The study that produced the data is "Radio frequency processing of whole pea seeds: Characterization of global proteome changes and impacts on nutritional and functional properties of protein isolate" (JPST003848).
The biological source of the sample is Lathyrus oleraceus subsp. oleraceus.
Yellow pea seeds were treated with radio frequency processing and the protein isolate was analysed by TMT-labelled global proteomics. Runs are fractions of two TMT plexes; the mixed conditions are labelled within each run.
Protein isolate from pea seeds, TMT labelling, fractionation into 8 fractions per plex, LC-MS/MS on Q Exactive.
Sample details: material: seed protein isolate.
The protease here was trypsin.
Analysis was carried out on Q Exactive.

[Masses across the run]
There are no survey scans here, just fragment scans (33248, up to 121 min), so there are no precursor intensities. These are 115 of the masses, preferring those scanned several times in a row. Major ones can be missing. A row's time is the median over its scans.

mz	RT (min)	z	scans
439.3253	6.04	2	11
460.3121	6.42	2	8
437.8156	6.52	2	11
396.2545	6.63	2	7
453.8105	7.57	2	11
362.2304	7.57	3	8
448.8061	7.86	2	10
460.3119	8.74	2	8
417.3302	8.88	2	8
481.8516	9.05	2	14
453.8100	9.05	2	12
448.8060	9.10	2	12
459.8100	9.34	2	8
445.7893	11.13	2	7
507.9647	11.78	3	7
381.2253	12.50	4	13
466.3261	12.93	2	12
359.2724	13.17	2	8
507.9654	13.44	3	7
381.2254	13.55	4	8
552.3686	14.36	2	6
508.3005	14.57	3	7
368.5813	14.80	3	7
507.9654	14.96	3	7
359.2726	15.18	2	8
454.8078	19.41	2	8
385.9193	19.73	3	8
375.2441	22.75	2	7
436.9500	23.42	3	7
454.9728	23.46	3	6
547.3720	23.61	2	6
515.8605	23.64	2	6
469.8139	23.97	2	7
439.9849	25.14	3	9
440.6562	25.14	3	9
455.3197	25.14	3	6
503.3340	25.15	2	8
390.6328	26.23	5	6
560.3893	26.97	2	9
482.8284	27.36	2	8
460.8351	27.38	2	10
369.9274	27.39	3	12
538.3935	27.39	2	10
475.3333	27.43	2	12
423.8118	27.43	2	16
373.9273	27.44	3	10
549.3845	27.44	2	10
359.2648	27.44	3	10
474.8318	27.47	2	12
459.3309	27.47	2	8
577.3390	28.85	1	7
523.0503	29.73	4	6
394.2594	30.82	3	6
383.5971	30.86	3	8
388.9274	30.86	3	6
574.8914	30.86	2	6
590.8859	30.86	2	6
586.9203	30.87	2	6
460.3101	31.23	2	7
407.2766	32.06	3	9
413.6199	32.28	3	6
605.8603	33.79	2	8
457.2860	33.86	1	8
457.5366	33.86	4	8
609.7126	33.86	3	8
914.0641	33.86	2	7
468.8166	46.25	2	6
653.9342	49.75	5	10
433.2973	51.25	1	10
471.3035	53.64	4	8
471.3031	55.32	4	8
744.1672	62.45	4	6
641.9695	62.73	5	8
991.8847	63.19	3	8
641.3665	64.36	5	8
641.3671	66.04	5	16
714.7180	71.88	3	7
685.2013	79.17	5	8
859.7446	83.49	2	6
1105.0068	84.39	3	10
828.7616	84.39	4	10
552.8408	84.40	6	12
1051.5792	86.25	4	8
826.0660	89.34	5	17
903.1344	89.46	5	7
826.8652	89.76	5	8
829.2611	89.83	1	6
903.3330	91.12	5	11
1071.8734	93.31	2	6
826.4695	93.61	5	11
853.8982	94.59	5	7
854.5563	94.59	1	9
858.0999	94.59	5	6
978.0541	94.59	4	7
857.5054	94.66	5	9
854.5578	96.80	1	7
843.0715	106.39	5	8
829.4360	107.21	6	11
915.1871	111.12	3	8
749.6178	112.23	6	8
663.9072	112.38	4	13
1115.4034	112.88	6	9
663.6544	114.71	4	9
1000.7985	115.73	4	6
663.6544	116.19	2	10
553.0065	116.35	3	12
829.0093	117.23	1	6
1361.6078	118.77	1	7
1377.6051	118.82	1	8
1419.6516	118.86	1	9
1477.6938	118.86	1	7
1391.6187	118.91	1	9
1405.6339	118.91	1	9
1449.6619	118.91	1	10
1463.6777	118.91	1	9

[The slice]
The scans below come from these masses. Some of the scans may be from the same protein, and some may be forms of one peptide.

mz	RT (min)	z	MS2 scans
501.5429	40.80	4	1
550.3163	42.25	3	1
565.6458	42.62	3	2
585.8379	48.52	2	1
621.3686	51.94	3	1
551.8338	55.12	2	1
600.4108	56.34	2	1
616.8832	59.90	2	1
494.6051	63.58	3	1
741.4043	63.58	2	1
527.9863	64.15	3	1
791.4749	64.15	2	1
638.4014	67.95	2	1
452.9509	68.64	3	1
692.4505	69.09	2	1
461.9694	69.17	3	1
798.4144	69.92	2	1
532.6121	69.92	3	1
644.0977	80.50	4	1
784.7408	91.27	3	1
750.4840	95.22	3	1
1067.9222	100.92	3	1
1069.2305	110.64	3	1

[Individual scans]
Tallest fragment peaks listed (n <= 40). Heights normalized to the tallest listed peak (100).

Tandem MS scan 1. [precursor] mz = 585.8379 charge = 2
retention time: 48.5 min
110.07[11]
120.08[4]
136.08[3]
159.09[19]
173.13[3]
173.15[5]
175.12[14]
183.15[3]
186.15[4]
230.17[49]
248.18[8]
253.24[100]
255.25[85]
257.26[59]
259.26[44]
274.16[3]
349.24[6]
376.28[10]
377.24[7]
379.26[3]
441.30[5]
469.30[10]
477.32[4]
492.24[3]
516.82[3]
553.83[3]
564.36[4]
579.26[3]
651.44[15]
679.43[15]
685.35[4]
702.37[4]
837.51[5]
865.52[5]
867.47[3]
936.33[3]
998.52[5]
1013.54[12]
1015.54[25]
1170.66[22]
Likeliest peptide: no confident match

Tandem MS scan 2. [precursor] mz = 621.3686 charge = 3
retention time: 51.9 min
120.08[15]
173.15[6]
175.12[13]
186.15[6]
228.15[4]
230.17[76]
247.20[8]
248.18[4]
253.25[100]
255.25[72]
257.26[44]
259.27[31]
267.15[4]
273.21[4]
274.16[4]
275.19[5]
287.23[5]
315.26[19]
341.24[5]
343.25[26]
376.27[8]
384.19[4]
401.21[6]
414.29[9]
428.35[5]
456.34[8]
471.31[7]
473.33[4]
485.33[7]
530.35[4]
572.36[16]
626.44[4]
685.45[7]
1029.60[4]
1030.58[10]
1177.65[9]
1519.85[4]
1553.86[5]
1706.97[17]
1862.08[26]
Likeliest peptide: [+229.1629]-LAASLFGGSAK[+229.1629]PER (confidence 99%)
Protein: AP-4 complex subunit epsilon (KIW84_043249, A0A9D5ANV1)
Ions assigned: 120.08 (F immonium), 175.12 (y1), 230.17 (cleaved tag), 315.26 (a1), 343.25 (b1), 384.19 (y3-17), 401.21 (y3), 414.29 (b2), 485.33 (b3), 572.36 (b4), 685.45 (b5), 1030.58 (y8), 1177.65 (y9), 1519.85 (y13), 1862.08 (precursor)

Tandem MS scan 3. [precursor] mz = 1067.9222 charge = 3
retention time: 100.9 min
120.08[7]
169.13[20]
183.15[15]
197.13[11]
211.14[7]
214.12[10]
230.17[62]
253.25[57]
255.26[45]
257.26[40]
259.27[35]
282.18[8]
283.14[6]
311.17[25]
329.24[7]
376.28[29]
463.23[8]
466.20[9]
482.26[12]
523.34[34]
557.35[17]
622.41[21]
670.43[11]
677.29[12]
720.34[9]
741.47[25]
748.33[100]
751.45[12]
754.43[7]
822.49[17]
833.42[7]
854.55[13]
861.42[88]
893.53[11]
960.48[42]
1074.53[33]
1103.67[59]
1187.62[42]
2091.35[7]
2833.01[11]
Likeliest peptide: [+229.1629]-SC[+45.9877]PNAIVNLISNPVNSTVPIAAEVFK[+229.1629] (confidence 90%)
Protein: Malate dehydrogenase (KIW84_072697, A0A9D4VM74)
Ions assigned: 120.08 (F immonium), 169.13 (int PV-28), 183.15 (int PI-28), 197.13 (int PV), 211.14 (int PI), 214.12 (int VN), 230.17 (cleaved tag), 282.18 (int PIA), 283.14 (int PNA), 311.17 (int NPV), 376.28 (y1), 466.20 (b2), 482.26 (int PIAAE), 523.34 (y2), 622.41 (y3), 677.29 (b4), 720.34 (a5), 748.33 (b5), 751.45 (y4), 822.49 (y5), 833.42 (a6), 861.42 (b6), 893.53 (y6), 960.48 (b7), 1074.53 (b8), 1103.67 (y8), 1187.62 (b9)

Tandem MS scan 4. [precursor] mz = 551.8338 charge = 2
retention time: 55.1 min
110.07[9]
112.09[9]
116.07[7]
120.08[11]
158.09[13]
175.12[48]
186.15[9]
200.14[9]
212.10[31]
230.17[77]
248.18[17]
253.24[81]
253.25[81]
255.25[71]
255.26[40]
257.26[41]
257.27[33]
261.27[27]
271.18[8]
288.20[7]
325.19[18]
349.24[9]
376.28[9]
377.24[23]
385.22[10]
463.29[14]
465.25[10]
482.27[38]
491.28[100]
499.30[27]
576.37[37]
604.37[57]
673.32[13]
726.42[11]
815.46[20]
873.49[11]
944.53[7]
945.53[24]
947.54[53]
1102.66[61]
Likeliest peptide: [+229.1629]-FNIPNLR (confidence 98%)
Protein: V-type proton ATPase subunit C (KIW84_033144, A0A9D5B3B4)
Ions assigned: 112.09 (R-17 immonium), 120.08 (F immonium), 158.09 (y1-17), 175.12 (y1), 230.17 (cleaved tag), 271.18 (y2-17), 288.20 (y2), 325.19 (int NIP), 349.24 (a1), 377.24 (b1), 385.22 (y3-17), 463.29 (a2), 482.27 (y4-17), 491.28 (b2), 499.30 (y4), 576.37 (a3), 604.37 (b3), 726.42 (y6), 815.46 (b5), 1102.66 (precursor)

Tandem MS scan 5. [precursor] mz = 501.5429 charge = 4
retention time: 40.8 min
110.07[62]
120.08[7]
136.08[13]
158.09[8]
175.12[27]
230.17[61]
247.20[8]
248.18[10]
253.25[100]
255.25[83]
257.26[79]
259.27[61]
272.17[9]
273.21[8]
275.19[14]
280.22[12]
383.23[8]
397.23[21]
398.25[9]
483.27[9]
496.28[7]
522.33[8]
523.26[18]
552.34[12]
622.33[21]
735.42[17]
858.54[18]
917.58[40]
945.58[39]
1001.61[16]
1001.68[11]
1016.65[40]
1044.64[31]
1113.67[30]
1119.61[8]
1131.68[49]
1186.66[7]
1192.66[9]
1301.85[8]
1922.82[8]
Likeliest peptide: [+229.1629]-K[+229.1629]SPSSVSHLVSNFR (confidence 99%)
Protein: AP-4 complex subunit epsilon (KIW84_043249, A0A9D5ANV1)
Ions assigned: 110.07 (H immonium), 120.08 (F immonium), 158.09 (y1-17), 175.12 (y1), 230.17 (cleaved tag), 523.26 (y4), 622.33 (y5), 735.42 (y6), 858.54 (b4), 917.58 (a5), 945.58 (b5), 1016.65 (a6), 1044.64 (b6), 1113.67 (b7-18), 1131.68 (b7)

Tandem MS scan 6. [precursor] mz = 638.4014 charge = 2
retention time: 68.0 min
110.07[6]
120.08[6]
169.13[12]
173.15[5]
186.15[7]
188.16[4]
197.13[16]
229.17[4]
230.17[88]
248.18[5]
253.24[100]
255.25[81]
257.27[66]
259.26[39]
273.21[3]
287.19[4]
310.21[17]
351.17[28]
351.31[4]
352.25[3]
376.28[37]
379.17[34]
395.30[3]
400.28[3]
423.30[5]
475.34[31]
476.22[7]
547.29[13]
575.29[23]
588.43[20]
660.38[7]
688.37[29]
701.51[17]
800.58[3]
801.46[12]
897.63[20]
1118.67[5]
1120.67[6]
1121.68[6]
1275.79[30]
Likeliest peptide: [+229.1629]-C[+45.9877]PVLIVK[+229.1629] (confidence 90%)
Protein: UspA domain-containing protein (KIW84_064127, A0A9D4WD51)
Ions assigned: 230.17 (cleaved tag), 310.21 (int PVL), 351.17 (a1), 376.28 (y1), 379.17 (b1), 423.30 (int PVLI), 475.34 (y2), 476.22 (b2), 547.29 (a3), 575.29 (b3), 588.43 (y3), 660.38 (a4), 688.37 (b4), 701.51 (y4), 800.58 (y5), 801.46 (b5), 897.63 (y6), 1275.79 (precursor)

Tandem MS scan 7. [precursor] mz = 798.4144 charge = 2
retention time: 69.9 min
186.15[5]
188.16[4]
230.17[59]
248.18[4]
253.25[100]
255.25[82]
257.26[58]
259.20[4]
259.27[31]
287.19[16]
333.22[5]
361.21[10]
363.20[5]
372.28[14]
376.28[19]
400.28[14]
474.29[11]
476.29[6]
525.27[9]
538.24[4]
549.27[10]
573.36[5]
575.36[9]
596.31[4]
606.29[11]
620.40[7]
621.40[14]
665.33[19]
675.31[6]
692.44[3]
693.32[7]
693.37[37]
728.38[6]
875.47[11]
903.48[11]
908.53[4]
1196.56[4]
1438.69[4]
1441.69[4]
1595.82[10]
Likeliest peptide: [+229.1629]-GLC[+45.9877]GSPLPAC[+45.9877]K[+229.1629] (confidence 90%)
Protein: Leucine-rich repeat-containing N-terminal plant-type domain-containing protein (KIW84_032388, A0A9D5AYM3)
Ions assigned: 230.17 (cleaved tag), 259.20 (a1), 287.19 (b1), 372.28 (a2), 376.28 (y1), 400.28 (b2), 525.27 (y2), 549.27 (b3), 596.31 (y3), 606.29 (b4), 665.33 (a5), 675.31 (b5-18), 693.32 (b5), 1196.56 (y9), 1595.82 (precursor)

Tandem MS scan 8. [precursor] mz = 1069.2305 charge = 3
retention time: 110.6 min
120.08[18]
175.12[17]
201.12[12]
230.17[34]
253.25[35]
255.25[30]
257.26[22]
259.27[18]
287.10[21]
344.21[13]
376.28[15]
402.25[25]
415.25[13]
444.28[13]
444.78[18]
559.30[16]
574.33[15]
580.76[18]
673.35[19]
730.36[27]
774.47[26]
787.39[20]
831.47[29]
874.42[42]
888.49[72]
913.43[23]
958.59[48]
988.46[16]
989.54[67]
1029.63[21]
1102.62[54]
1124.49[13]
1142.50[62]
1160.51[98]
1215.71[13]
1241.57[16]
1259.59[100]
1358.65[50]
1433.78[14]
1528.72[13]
Likeliest peptide: [+229.1629]-NAGSGGGGSGGGDVVTSLLSMLLTGGSLTAGGLR (confidence 99%)
Protein: Metacaspase-1 (KIW84_034836, A0A9D5B1M8)
Ions assigned: 175.12 (y1), 201.12 (int VT), 230.17 (cleaved tag), 287.10 (int GGGD), 344.21 (b1), 402.25 (y4), 415.25 (b2), 559.30 (b4), 574.33 (y6), 673.35 (b6), 787.39 (b8), 831.47 (y9), 874.42 (b9), 888.49 (y10), 913.43 (b10-18), 988.46 (b11), 989.54 (y11), 1102.62 (y12), 1142.50 (b13-18), 1160.51 (b13), 1215.71 (y13), 1241.57 (b14-18), 1259.59 (b14), 1358.65 (b15), 1433.78 (y15), 1528.72 (b17-18)

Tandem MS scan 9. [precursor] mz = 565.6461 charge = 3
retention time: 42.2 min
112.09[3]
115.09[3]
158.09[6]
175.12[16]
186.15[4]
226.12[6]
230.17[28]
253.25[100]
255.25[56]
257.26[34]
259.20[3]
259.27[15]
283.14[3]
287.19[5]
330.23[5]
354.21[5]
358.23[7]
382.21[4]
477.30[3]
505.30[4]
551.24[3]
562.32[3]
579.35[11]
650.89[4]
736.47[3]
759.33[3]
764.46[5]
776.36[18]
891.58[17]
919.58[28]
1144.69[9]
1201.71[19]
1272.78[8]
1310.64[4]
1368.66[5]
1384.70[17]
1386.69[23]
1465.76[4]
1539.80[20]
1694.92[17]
Likeliest peptide: [+229.1629]-GAFGK[+229.1629]PQGVC[+45.9877]AR (confidence 90%)
Protein: 60S ribosomal protein L10 (KIW84_021974, A0A9D5B626)
Ions assigned: 112.09 (R-17 immonium), 158.09 (y1-17), 175.12 (y1), 230.17 (cleaved tag), 259.20 (a1), 283.14 (int PQG), 287.19 (b1), 330.23 (a2), 358.23 (b2), 382.21 (int PQGV), 477.30 (a3), 505.30 (b3), 551.24 (y5), 562.32 (b4), 650.89 (b9^2), 759.33 (y7-17), 776.36 (y7), 891.58 (a5), 919.58 (b5), 1144.69 (b7), 1201.71 (b8), 1694.92 (precursor)

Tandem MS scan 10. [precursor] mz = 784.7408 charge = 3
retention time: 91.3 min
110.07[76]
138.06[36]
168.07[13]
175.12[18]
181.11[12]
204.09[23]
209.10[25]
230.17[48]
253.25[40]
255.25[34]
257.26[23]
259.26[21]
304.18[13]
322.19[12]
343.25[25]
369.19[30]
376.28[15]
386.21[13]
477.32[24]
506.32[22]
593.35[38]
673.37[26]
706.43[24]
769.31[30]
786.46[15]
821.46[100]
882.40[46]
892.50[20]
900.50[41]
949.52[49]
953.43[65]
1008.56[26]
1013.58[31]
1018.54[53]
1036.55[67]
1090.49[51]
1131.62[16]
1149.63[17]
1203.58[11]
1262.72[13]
Likeliest peptide: [+229.1629]-LYSLDAGSIIHALC[+45.9877]FSPNR (confidence 90%)
Protein: Guanine nucleotide-binding protein subunit beta (KIW84_070133, A0A9D4VEV3)
Ions assigned: 110.07 (H immonium), 175.12 (y1), 181.11 (int HA-28), 209.10 (int HA), 230.17 (cleaved tag), 322.19 (int IHA), 343.25 (b1), 369.19 (y3-17), 386.21 (y3), 506.32 (b2), 593.35 (b3), 706.43 (b4), 769.31 (y6), 821.46 (b5), 882.40 (y7), 892.50 (b6), 949.52 (b7), 953.43 (y8), 1008.56 (a8), 1018.54 (b8-18), 1036.55 (b8), 1090.49 (y9), 1131.62 (b9-18), 1149.63 (b9), 1203.58 (y10), 1262.72 (b10)

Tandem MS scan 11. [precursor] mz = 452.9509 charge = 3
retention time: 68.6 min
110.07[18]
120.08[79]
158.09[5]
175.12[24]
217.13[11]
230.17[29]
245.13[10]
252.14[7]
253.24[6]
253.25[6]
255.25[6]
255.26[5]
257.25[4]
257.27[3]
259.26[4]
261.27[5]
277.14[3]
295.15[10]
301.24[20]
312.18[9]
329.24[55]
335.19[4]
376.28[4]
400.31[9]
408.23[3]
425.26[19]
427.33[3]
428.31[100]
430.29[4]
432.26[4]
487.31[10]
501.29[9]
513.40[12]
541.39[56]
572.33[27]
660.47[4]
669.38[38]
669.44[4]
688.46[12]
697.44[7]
Likeliest peptide: [+229.1629]-VVLFPFLHR (confidence 99%)
Protein: Integral membrane HRF1 family protein (KIW84_011621, A0A9D5GVF5)
Ions assigned: 110.07 (H immonium), 120.08 (F immonium), 158.09 (y1-17), 175.12 (y1), 217.13 (int FP-28), 230.17 (cleaved tag), 245.13 (int FP), 295.15 (y2-17), 301.24 (a1), 312.18 (y2), 329.24 (b1), 335.19 (y5^2), 400.31 (a2), 408.23 (y3-17), 425.26 (y3), 428.31 (b2), 513.40 (a3), 541.39 (b3), 572.33 (y4), 660.47 (a4), 669.38 (y5), 688.46 (b4)

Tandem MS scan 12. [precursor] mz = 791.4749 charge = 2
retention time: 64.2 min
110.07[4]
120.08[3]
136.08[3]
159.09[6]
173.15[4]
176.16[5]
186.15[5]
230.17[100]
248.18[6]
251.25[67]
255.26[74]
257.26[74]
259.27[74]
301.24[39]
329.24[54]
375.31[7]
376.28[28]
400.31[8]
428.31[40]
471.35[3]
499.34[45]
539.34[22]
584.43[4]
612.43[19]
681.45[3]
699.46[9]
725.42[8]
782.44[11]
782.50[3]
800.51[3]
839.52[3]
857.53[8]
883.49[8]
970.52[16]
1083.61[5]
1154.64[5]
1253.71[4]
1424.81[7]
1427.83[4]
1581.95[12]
Likeliest peptide: [+229.1629]-VVALSTGWYK[+229.1629] (confidence 99%)
Protein: Kiwellin (KIW84_057746, A0A9D5ANB6)
Ions assigned: 136.08 (Y immonium), 159.09 (W immonium), 230.17 (cleaved tag), 301.24 (a1), 329.24 (b1), 376.28 (y1), 400.31 (a2), 428.31 (b2), 471.35 (a3), 499.34 (b3), 539.34 (y2), 584.43 (a4), 612.43 (b4), 681.45 (b5-18), 699.46 (b5), 725.42 (y3), 782.44 (y4), 782.50 (b6-18), 800.51 (b6), 839.52 (b7-18), 857.53 (b7), 883.49 (y5), 970.52 (y6), 1083.61 (y7), 1154.64 (y8), 1253.71 (y9), 1581.95 (precursor)

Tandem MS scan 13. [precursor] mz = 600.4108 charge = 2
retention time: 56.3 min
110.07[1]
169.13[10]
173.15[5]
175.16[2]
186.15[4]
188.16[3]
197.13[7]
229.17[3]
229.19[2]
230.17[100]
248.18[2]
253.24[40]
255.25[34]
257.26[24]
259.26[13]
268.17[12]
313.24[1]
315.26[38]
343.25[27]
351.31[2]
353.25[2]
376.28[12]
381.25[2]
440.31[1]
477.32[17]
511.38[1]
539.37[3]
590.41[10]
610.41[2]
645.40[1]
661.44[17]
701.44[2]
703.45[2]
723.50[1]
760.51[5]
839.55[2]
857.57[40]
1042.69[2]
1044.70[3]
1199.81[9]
Likeliest peptide: [+229.1629]-IPVALTK[+229.1629] (confidence 99%)
Protein: Leucine-rich repeat-containing N-terminal plant-type domain-containing protein (KIW84_032388, A0A9D5AYM3)
Ions assigned: 230.17 (cleaved tag), 268.17 (int PVA), 315.26 (a1), 343.25 (b1), 376.28 (y1), 381.25 (int PVAL), 440.31 (b2), 477.32 (y2), 511.38 (a3), 539.37 (b3), 590.41 (y3), 610.41 (b4), 661.44 (y4), 723.50 (b5), 760.51 (y5), 839.55 (y6-18), 857.57 (y6), 1199.81 (precursor)

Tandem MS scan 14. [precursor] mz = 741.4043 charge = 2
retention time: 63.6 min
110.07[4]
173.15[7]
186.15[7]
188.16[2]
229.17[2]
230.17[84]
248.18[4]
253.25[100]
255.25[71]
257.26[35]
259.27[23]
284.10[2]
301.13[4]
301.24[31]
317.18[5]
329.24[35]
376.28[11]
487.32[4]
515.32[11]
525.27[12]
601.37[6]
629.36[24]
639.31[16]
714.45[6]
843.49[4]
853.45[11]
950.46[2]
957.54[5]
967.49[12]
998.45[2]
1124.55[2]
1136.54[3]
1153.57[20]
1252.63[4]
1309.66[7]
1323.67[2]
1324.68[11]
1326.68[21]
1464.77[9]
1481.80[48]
Likeliest peptide: [+229.1629]-VWNLTNC[+45.9877]K[+229.1629] (confidence 90%)
Protein: Guanine nucleotide-binding protein subunit beta (KIW84_070133, A0A9D4VEV3)
Ions assigned: 230.17 (cleaved tag), 301.24 (a1), 329.24 (b1), 376.28 (y1), 487.32 (a2), 515.32 (b2), 525.27 (y2), 601.37 (a3), 629.36 (b3), 639.31 (y3), 843.49 (b5), 853.45 (y5), 950.46 (y6-17), 957.54 (b6), 967.49 (y6), 1136.54 (y7-17), 1153.57 (y7), 1481.80 (precursor)

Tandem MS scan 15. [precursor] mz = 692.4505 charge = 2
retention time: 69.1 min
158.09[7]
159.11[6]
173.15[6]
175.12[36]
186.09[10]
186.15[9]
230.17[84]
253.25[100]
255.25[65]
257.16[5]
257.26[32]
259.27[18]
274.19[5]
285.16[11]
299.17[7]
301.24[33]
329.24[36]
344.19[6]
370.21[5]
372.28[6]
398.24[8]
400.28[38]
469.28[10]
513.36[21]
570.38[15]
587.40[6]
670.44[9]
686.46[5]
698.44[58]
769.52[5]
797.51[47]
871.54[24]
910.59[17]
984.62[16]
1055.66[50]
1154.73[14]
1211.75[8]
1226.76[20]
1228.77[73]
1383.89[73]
Likeliest peptide: [+229.1629]-VAIGQVLLSVR (confidence 99%)
Protein: 60S ribosomal protein L10 (KIW84_021974, A0A9D5B626)
Ions assigned: 158.09 (y1-17), 175.12 (y1), 186.09 (int GQ), 230.17 (cleaved tag), 257.16 (y2-17), 274.19 (y2), 285.16 (int GQV), 299.17 (int IGQ), 301.24 (a1), 329.24 (b1), 344.19 (y3-17), 370.21 (int AIGQ), 372.28 (a2), 398.24 (int IGQV), 400.28 (b2), 513.36 (b3), 570.38 (b4), 670.44 (a5), 686.46 (y6), 698.44 (b5), 769.52 (a6), 797.51 (b6), 871.54 (y8), 910.59 (b7), 984.62 (y9), 1055.66 (y10), 1383.89 (precursor)

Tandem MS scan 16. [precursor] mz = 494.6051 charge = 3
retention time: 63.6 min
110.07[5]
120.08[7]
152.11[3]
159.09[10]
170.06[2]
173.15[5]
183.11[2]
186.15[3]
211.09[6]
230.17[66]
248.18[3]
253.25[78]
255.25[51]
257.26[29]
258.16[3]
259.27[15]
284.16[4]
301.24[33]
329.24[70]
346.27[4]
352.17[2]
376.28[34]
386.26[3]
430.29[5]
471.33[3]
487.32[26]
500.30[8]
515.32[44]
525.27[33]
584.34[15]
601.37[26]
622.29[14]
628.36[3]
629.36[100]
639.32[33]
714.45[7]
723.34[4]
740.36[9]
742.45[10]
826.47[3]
The same neutral mass as scan 14, at another charge and at about the same time. Recurring here: scan 14's b1, b2, b3, y1, y2 and y3.
Likeliest peptide: [+229.1629]-VWNLTNC[+45.9877]K[+229.1629] (confidence 90%)
Protein: Guanine nucleotide-binding protein subunit beta (KIW84_070133, A0A9D4VEV3)
Ions assigned: 159.09 (W immonium), 230.17 (cleaved tag), 301.24 (a1), 329.24 (b1), 376.28 (y1), 487.32 (a2), 515.32 (b2), 525.27 (y2), 601.37 (a3), 622.29 (y3-17), 629.36 (b3), 639.32 (y3), 714.45 (a4), 723.34 (y4-17), 740.36 (y4), 742.45 (b4), 826.47 (b5-17)

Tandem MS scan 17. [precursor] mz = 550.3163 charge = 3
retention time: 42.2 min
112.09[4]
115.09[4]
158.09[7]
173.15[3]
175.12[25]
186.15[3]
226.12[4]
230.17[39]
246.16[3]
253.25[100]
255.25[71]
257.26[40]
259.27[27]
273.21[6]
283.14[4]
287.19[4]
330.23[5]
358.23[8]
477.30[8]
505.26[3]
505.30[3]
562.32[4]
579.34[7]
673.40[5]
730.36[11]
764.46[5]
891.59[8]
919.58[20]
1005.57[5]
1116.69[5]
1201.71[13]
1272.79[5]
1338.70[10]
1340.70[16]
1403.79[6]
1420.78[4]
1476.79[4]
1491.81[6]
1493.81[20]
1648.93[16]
Against scan 9, the neutral mass is about 45.99 Da lighter. Shared peaks include scan 9's b1, b2, b3, b4, b5, b8 and y1. Shifted by that mass: that scan's y5 to 505.26, y7 to 730.36.
Likeliest peptide: [+229.1629]-GAFGK[+229.1629]PQGVCAR (confidence 90%)
Protein: 60S ribosomal protein L10 (KIW84_021974, A0A9D5B626)
Ions assigned: 112.09 (R-17 immonium), 158.09 (y1-17), 175.12 (y1), 230.17 (cleaved tag), 246.16 (y2), 283.14 (int PQG), 287.19 (b1), 330.23 (a2), 358.23 (b2), 477.30 (a3), 505.26 (y5), 505.30 (b3), 562.32 (b4), 730.36 (y7), 891.59 (a5), 919.58 (b5), 1201.71 (b8), 1403.79 (b10), 1648.93 (precursor)

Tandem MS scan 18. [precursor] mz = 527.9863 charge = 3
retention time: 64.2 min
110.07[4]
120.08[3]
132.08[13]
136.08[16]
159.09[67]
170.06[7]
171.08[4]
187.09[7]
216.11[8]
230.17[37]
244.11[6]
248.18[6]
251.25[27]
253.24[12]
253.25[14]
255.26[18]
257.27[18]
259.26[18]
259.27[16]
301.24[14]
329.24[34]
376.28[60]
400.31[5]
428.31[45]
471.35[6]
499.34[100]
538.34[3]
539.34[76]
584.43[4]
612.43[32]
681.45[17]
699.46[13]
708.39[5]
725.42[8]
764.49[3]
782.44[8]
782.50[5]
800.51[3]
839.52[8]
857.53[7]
The same neutral mass as scan 12, at another charge and at about the same time. The peaks in common include scan 12's b4, b5, b6, b7, y1, y2, y3 and y4.
Likeliest peptide: [+229.1629]-VVALSTGWYK[+229.1629] (confidence 99%)
Protein: Kiwellin (KIW84_057746, A0A9D5ANB6)
Ions assigned: 136.08 (Y immonium), 159.09 (W immonium), 216.11 (int GW-28), 230.17 (cleaved tag), 244.11 (int GW), 301.24 (a1), 329.24 (b1), 376.28 (y1), 400.31 (a2), 428.31 (b2), 471.35 (a3), 499.34 (b3), 539.34 (y2), 584.43 (a4), 612.43 (b4), 681.45 (b5-18), 699.46 (b5), 708.39 (y3-17), 725.42 (y3), 782.44 (y4), 782.50 (b6-18), 800.51 (b6), 839.52 (b7-18), 857.53 (b7)

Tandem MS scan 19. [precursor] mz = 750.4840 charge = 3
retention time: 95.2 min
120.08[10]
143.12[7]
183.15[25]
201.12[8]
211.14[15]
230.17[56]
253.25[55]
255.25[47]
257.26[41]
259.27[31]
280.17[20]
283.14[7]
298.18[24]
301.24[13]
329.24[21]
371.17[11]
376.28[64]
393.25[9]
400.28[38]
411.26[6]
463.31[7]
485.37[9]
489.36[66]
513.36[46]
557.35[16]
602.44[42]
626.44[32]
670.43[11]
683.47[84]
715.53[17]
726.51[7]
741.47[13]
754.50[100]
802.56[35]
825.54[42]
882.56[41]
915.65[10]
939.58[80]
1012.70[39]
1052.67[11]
Likeliest peptide: [+229.1629]-VAILGAAGGIGQPLSLLLK[+229.1629] (confidence 99%)
Protein: Malate dehydrogenase (KIW84_072697, A0A9D4VM74)
Ions assigned: 183.15 (int PL-28), 201.12 (int LS), 211.14 (int PL), 230.17 (cleaved tag), 280.17 (int PLS-18), 283.14 (int GQP), 298.18 (int PLS), 301.24 (a1), 329.24 (b1), 376.28 (y1), 400.28 (b2), 411.26 (int PLSL), 485.37 (a3), 489.36 (y2), 513.36 (b3), 602.44 (y3), 626.44 (b4), 683.47 (b5), 715.53 (y4), 726.51 (a6), 754.50 (b6), 802.56 (y5), 825.54 (b7), 882.56 (b8), 915.65 (y6), 939.58 (b9), 1012.70 (y7), 1052.67 (b10)

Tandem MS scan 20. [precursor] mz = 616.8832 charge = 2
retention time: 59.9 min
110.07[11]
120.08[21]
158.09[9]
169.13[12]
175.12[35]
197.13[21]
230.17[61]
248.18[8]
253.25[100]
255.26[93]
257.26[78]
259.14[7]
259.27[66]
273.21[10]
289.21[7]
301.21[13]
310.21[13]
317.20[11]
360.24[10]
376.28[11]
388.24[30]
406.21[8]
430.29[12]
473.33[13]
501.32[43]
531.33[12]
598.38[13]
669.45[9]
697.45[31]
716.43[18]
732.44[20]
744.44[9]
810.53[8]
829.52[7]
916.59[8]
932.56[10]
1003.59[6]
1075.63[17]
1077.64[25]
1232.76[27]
Likeliest peptide: [+229.1629]-ASIPVIFTR (confidence 99%)
Protein: Nicotinamidase 2 (KIW84_063161, A0A9D4W6Y5)
Ions assigned: 120.08 (F immonium), 158.09 (y1-17), 175.12 (y1), 230.17 (cleaved tag), 259.14 (y2-17), 273.21 (a1), 301.21 (b1), 310.21 (int IPV), 360.24 (a2), 388.24 (b2), 406.21 (y3-17), 473.33 (a3), 501.32 (b3), 598.38 (b4), 669.45 (a5), 697.45 (b5), 732.44 (y6), 810.53 (b6), 932.56 (y8), 1232.76 (precursor)

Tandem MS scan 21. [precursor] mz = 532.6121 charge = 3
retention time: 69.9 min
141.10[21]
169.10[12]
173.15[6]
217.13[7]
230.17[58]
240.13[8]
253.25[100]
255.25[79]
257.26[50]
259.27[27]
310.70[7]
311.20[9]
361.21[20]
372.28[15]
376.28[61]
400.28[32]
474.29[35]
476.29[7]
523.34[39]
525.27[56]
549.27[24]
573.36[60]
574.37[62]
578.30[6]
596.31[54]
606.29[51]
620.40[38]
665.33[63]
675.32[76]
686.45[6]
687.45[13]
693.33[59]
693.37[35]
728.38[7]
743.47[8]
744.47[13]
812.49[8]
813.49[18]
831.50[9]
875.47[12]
The same neutral mass as scan 7, at another charge and at about the same time. The peaks in common include that scan's b2, b3, b4, b5, y1, y2 and y3.
Likeliest peptide: [+229.1629]-GLC[+45.9877]GSPLPAC[+45.9877]K[+229.1629] (confidence 90%)
Protein: Leucine-rich repeat-containing N-terminal plant-type domain-containing protein (KIW84_032388, A0A9D5AYM3)
Ions assigned: 230.17 (cleaved tag), 372.28 (a2), 376.28 (y1), 400.28 (b2), 525.27 (y2), 549.27 (b3), 578.30 (y3-18), 596.31 (y3), 606.29 (b4), 665.33 (a5), 675.32 (b5-18), 693.33 (b5), 693.37 (y4)
Probably mixed in: [+229.1629]-MLVIGSAAPFK[+229.1629], 3+, precursor 531.33. Ions: 474.29 (b2), 523.34 (y2), 573.36 (b3), 620.40 (y3), 686.45 (b4), 743.47 (b5)

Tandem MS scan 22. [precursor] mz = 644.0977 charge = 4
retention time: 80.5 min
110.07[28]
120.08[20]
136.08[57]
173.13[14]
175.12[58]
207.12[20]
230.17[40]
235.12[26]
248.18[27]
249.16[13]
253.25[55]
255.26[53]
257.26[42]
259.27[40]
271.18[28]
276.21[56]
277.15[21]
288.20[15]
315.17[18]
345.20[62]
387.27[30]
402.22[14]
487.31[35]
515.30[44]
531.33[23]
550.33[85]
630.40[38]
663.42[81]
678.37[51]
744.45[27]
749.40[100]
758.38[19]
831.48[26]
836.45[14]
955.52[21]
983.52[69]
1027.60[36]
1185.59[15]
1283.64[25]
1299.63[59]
Likeliest peptide: not identified

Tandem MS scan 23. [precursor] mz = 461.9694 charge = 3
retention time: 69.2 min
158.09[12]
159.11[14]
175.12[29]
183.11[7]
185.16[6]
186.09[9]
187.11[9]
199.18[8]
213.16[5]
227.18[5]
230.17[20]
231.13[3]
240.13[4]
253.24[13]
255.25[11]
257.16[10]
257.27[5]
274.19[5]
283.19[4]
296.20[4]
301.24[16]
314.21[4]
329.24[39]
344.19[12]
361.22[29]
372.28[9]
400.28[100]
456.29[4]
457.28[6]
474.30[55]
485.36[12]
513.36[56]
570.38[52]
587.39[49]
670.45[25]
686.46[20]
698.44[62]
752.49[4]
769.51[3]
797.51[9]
The same neutral mass as scan 15, in a different charge state and at about the same time. The peaks in common include scan 15's b2, b3, b4, b5, b6, y1, y2 and y6.
Likeliest peptide: [+229.1629]-VAIGQVLLSVR (confidence 99%)
Protein: 60S ribosomal protein L10 (KIW84_021974, A0A9D5B626)
Ions assigned: 158.09 (y1-17), 159.11 (int SV-28), 175.12 (y1), 185.16 (int VL-28), 186.09 (int GQ), 187.11 (int SV), 199.18 (int LL-28), 213.16 (int VL), 227.18 (int LL), 230.17 (cleaved tag), 257.16 (y2-17), 274.19 (y2), 296.20 (int LLS-18), 301.24 (a1), 314.21 (int LLS), 329.24 (b1), 344.19 (y3-17), 361.22 (y3), 372.28 (a2), 400.28 (b2), 456.29 (precursor-17^3), 457.28 (y4-17), 474.30 (y4), 485.36 (a3), 513.36 (b3), 570.38 (b4), 587.39 (y5), 670.45 (a5), 686.46 (y6), 698.44 (b5), 769.51 (a6), 797.51 (b6)

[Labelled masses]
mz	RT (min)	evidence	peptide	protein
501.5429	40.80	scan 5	[+229.1629]-K[+229.1629]SPSSVSHLVSNFR	AP-4 complex subunit epsilon (A0A9D5ANV1)
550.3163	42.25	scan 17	[+229.1629]-GAFGK[+229.1629]PQGVCAR	60S ribosomal protein L10 (A0A9D5B626)
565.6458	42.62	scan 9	[+229.1629]-GAFGK[+229.1629]PQGVC[+45.9877]AR	60S ribosomal protein L10 (A0A9D5B626)
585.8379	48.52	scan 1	unknown	-
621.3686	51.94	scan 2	[+229.1629]-LAASLFGGSAK[+229.1629]PER	AP-4 complex subunit epsilon (A0A9D5ANV1)
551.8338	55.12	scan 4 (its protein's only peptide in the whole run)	[+229.1629]-FNIPNLR	V-type proton ATPase subunit C (A0A9D5B3B4) (rests on one peptide)
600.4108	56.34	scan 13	[+229.1629]-IPVALTK[+229.1629]	Leucine-rich repeat-containing N-terminal plant-type domain-containing protein (A0A9D5AYM3)
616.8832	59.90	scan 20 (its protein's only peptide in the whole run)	[+229.1629]-ASIPVIFTR	Nicotinamidase 2 (A0A9D4W6Y5) (rests on one peptide)
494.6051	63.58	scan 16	[+229.1629]-VWNLTNC[+45.9877]K[+229.1629]	Guanine nucleotide-binding protein subunit beta (A0A9D4VEV3)
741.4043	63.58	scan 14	[+229.1629]-VWNLTNC[+45.9877]K[+229.1629]	Guanine nucleotide-binding protein subunit beta (A0A9D4VEV3)
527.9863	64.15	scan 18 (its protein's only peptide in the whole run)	[+229.1629]-VVALSTGWYK[+229.1629]	Kiwellin (A0A9D5ANB6) (rests on one peptide)
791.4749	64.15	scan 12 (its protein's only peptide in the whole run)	[+229.1629]-VVALSTGWYK[+229.1629]	Kiwellin (A0A9D5ANB6) (rests on one peptide)
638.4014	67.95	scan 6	[+229.1629]-C[+45.9877]PVLIVK[+229.1629]	UspA domain-containing protein (A0A9D4WD51)
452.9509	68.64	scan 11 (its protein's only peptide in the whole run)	[+229.1629]-VVLFPFLHR	Integral membrane HRF1 family protein (A0A9D5GVF5) (rests on one peptide)
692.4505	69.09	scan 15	[+229.1629]-VAIGQVLLSVR	60S ribosomal protein L10 (A0A9D5B626)
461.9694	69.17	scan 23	[+229.1629]-VAIGQVLLSVR	60S ribosomal protein L10 (A0A9D5B626)
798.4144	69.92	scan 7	[+229.1629]-GLC[+45.9877]GSPLPAC[+45.9877]K[+229.1629]	Leucine-rich repeat-containing N-terminal plant-type domain-containing protein (A0A9D5AYM3)
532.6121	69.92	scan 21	[+229.1629]-GLC[+45.9877]GSPLPAC[+45.9877]K[+229.1629]	Leucine-rich repeat-containing N-terminal plant-type domain-containing protein (A0A9D5AYM3)
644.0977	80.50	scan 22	unknown	-
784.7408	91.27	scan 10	[+229.1629]-LYSLDAGSIIHALC[+45.9877]FSPNR	Guanine nucleotide-binding protein subunit beta (A0A9D4VEV3)
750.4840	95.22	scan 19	[+229.1629]-VAILGAAGGIGQPLSLLLK[+229.1629]	Malate dehydrogenase (A0A9D4VM74)
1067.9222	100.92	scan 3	[+229.1629]-SC[+45.9877]PNAIVNLISNPVNSTVPIAAEVFK[+229.1629]	Malate dehydrogenase (A0A9D4VM74)
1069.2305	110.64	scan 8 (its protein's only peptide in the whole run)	[+229.1629]-NAGSGGGGSGGGDVVTSLLSMLLTGGSLTAGGLR	Metacaspase-1 (A0A9D5B1M8) (rests on one peptide)

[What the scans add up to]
- Scans 2 and 5: 2 peptides of AP-4 complex subunit epsilon (KIW84_043249, A0A9D5ANV1). These scans cover residues 175-188 and 771-784 of its 952 residues.
- Scans 3 and 19: 2 peptides of Malate dehydrogenase (KIW84_072697, A0A9D4VM74). These scans cover residues 47-65 and 151-176 of its 387 residues.
- Scans 7, 13 and 21: 2 peptides of Leucine-rich repeat-containing N-terminal plant-type domain-containing protein (KIW84_032388, A0A9D5AYM3). These scans cover residues 305-311 and 349-359 of its 360 residues.
- Scans 9, 15, 17 and 23: 2 peptides of 60S ribosomal protein L10 (KIW84_021974, A0A9D5B626). These scans cover residues 206-228 of its 311 residues.
- Scans 10, 14 and 16: 2 peptides of Guanine nucleotide-binding protein subunit beta (KIW84_070133, A0A9D4VEV3). These scans cover residues 177-184 and 228-246 of its 324 residues.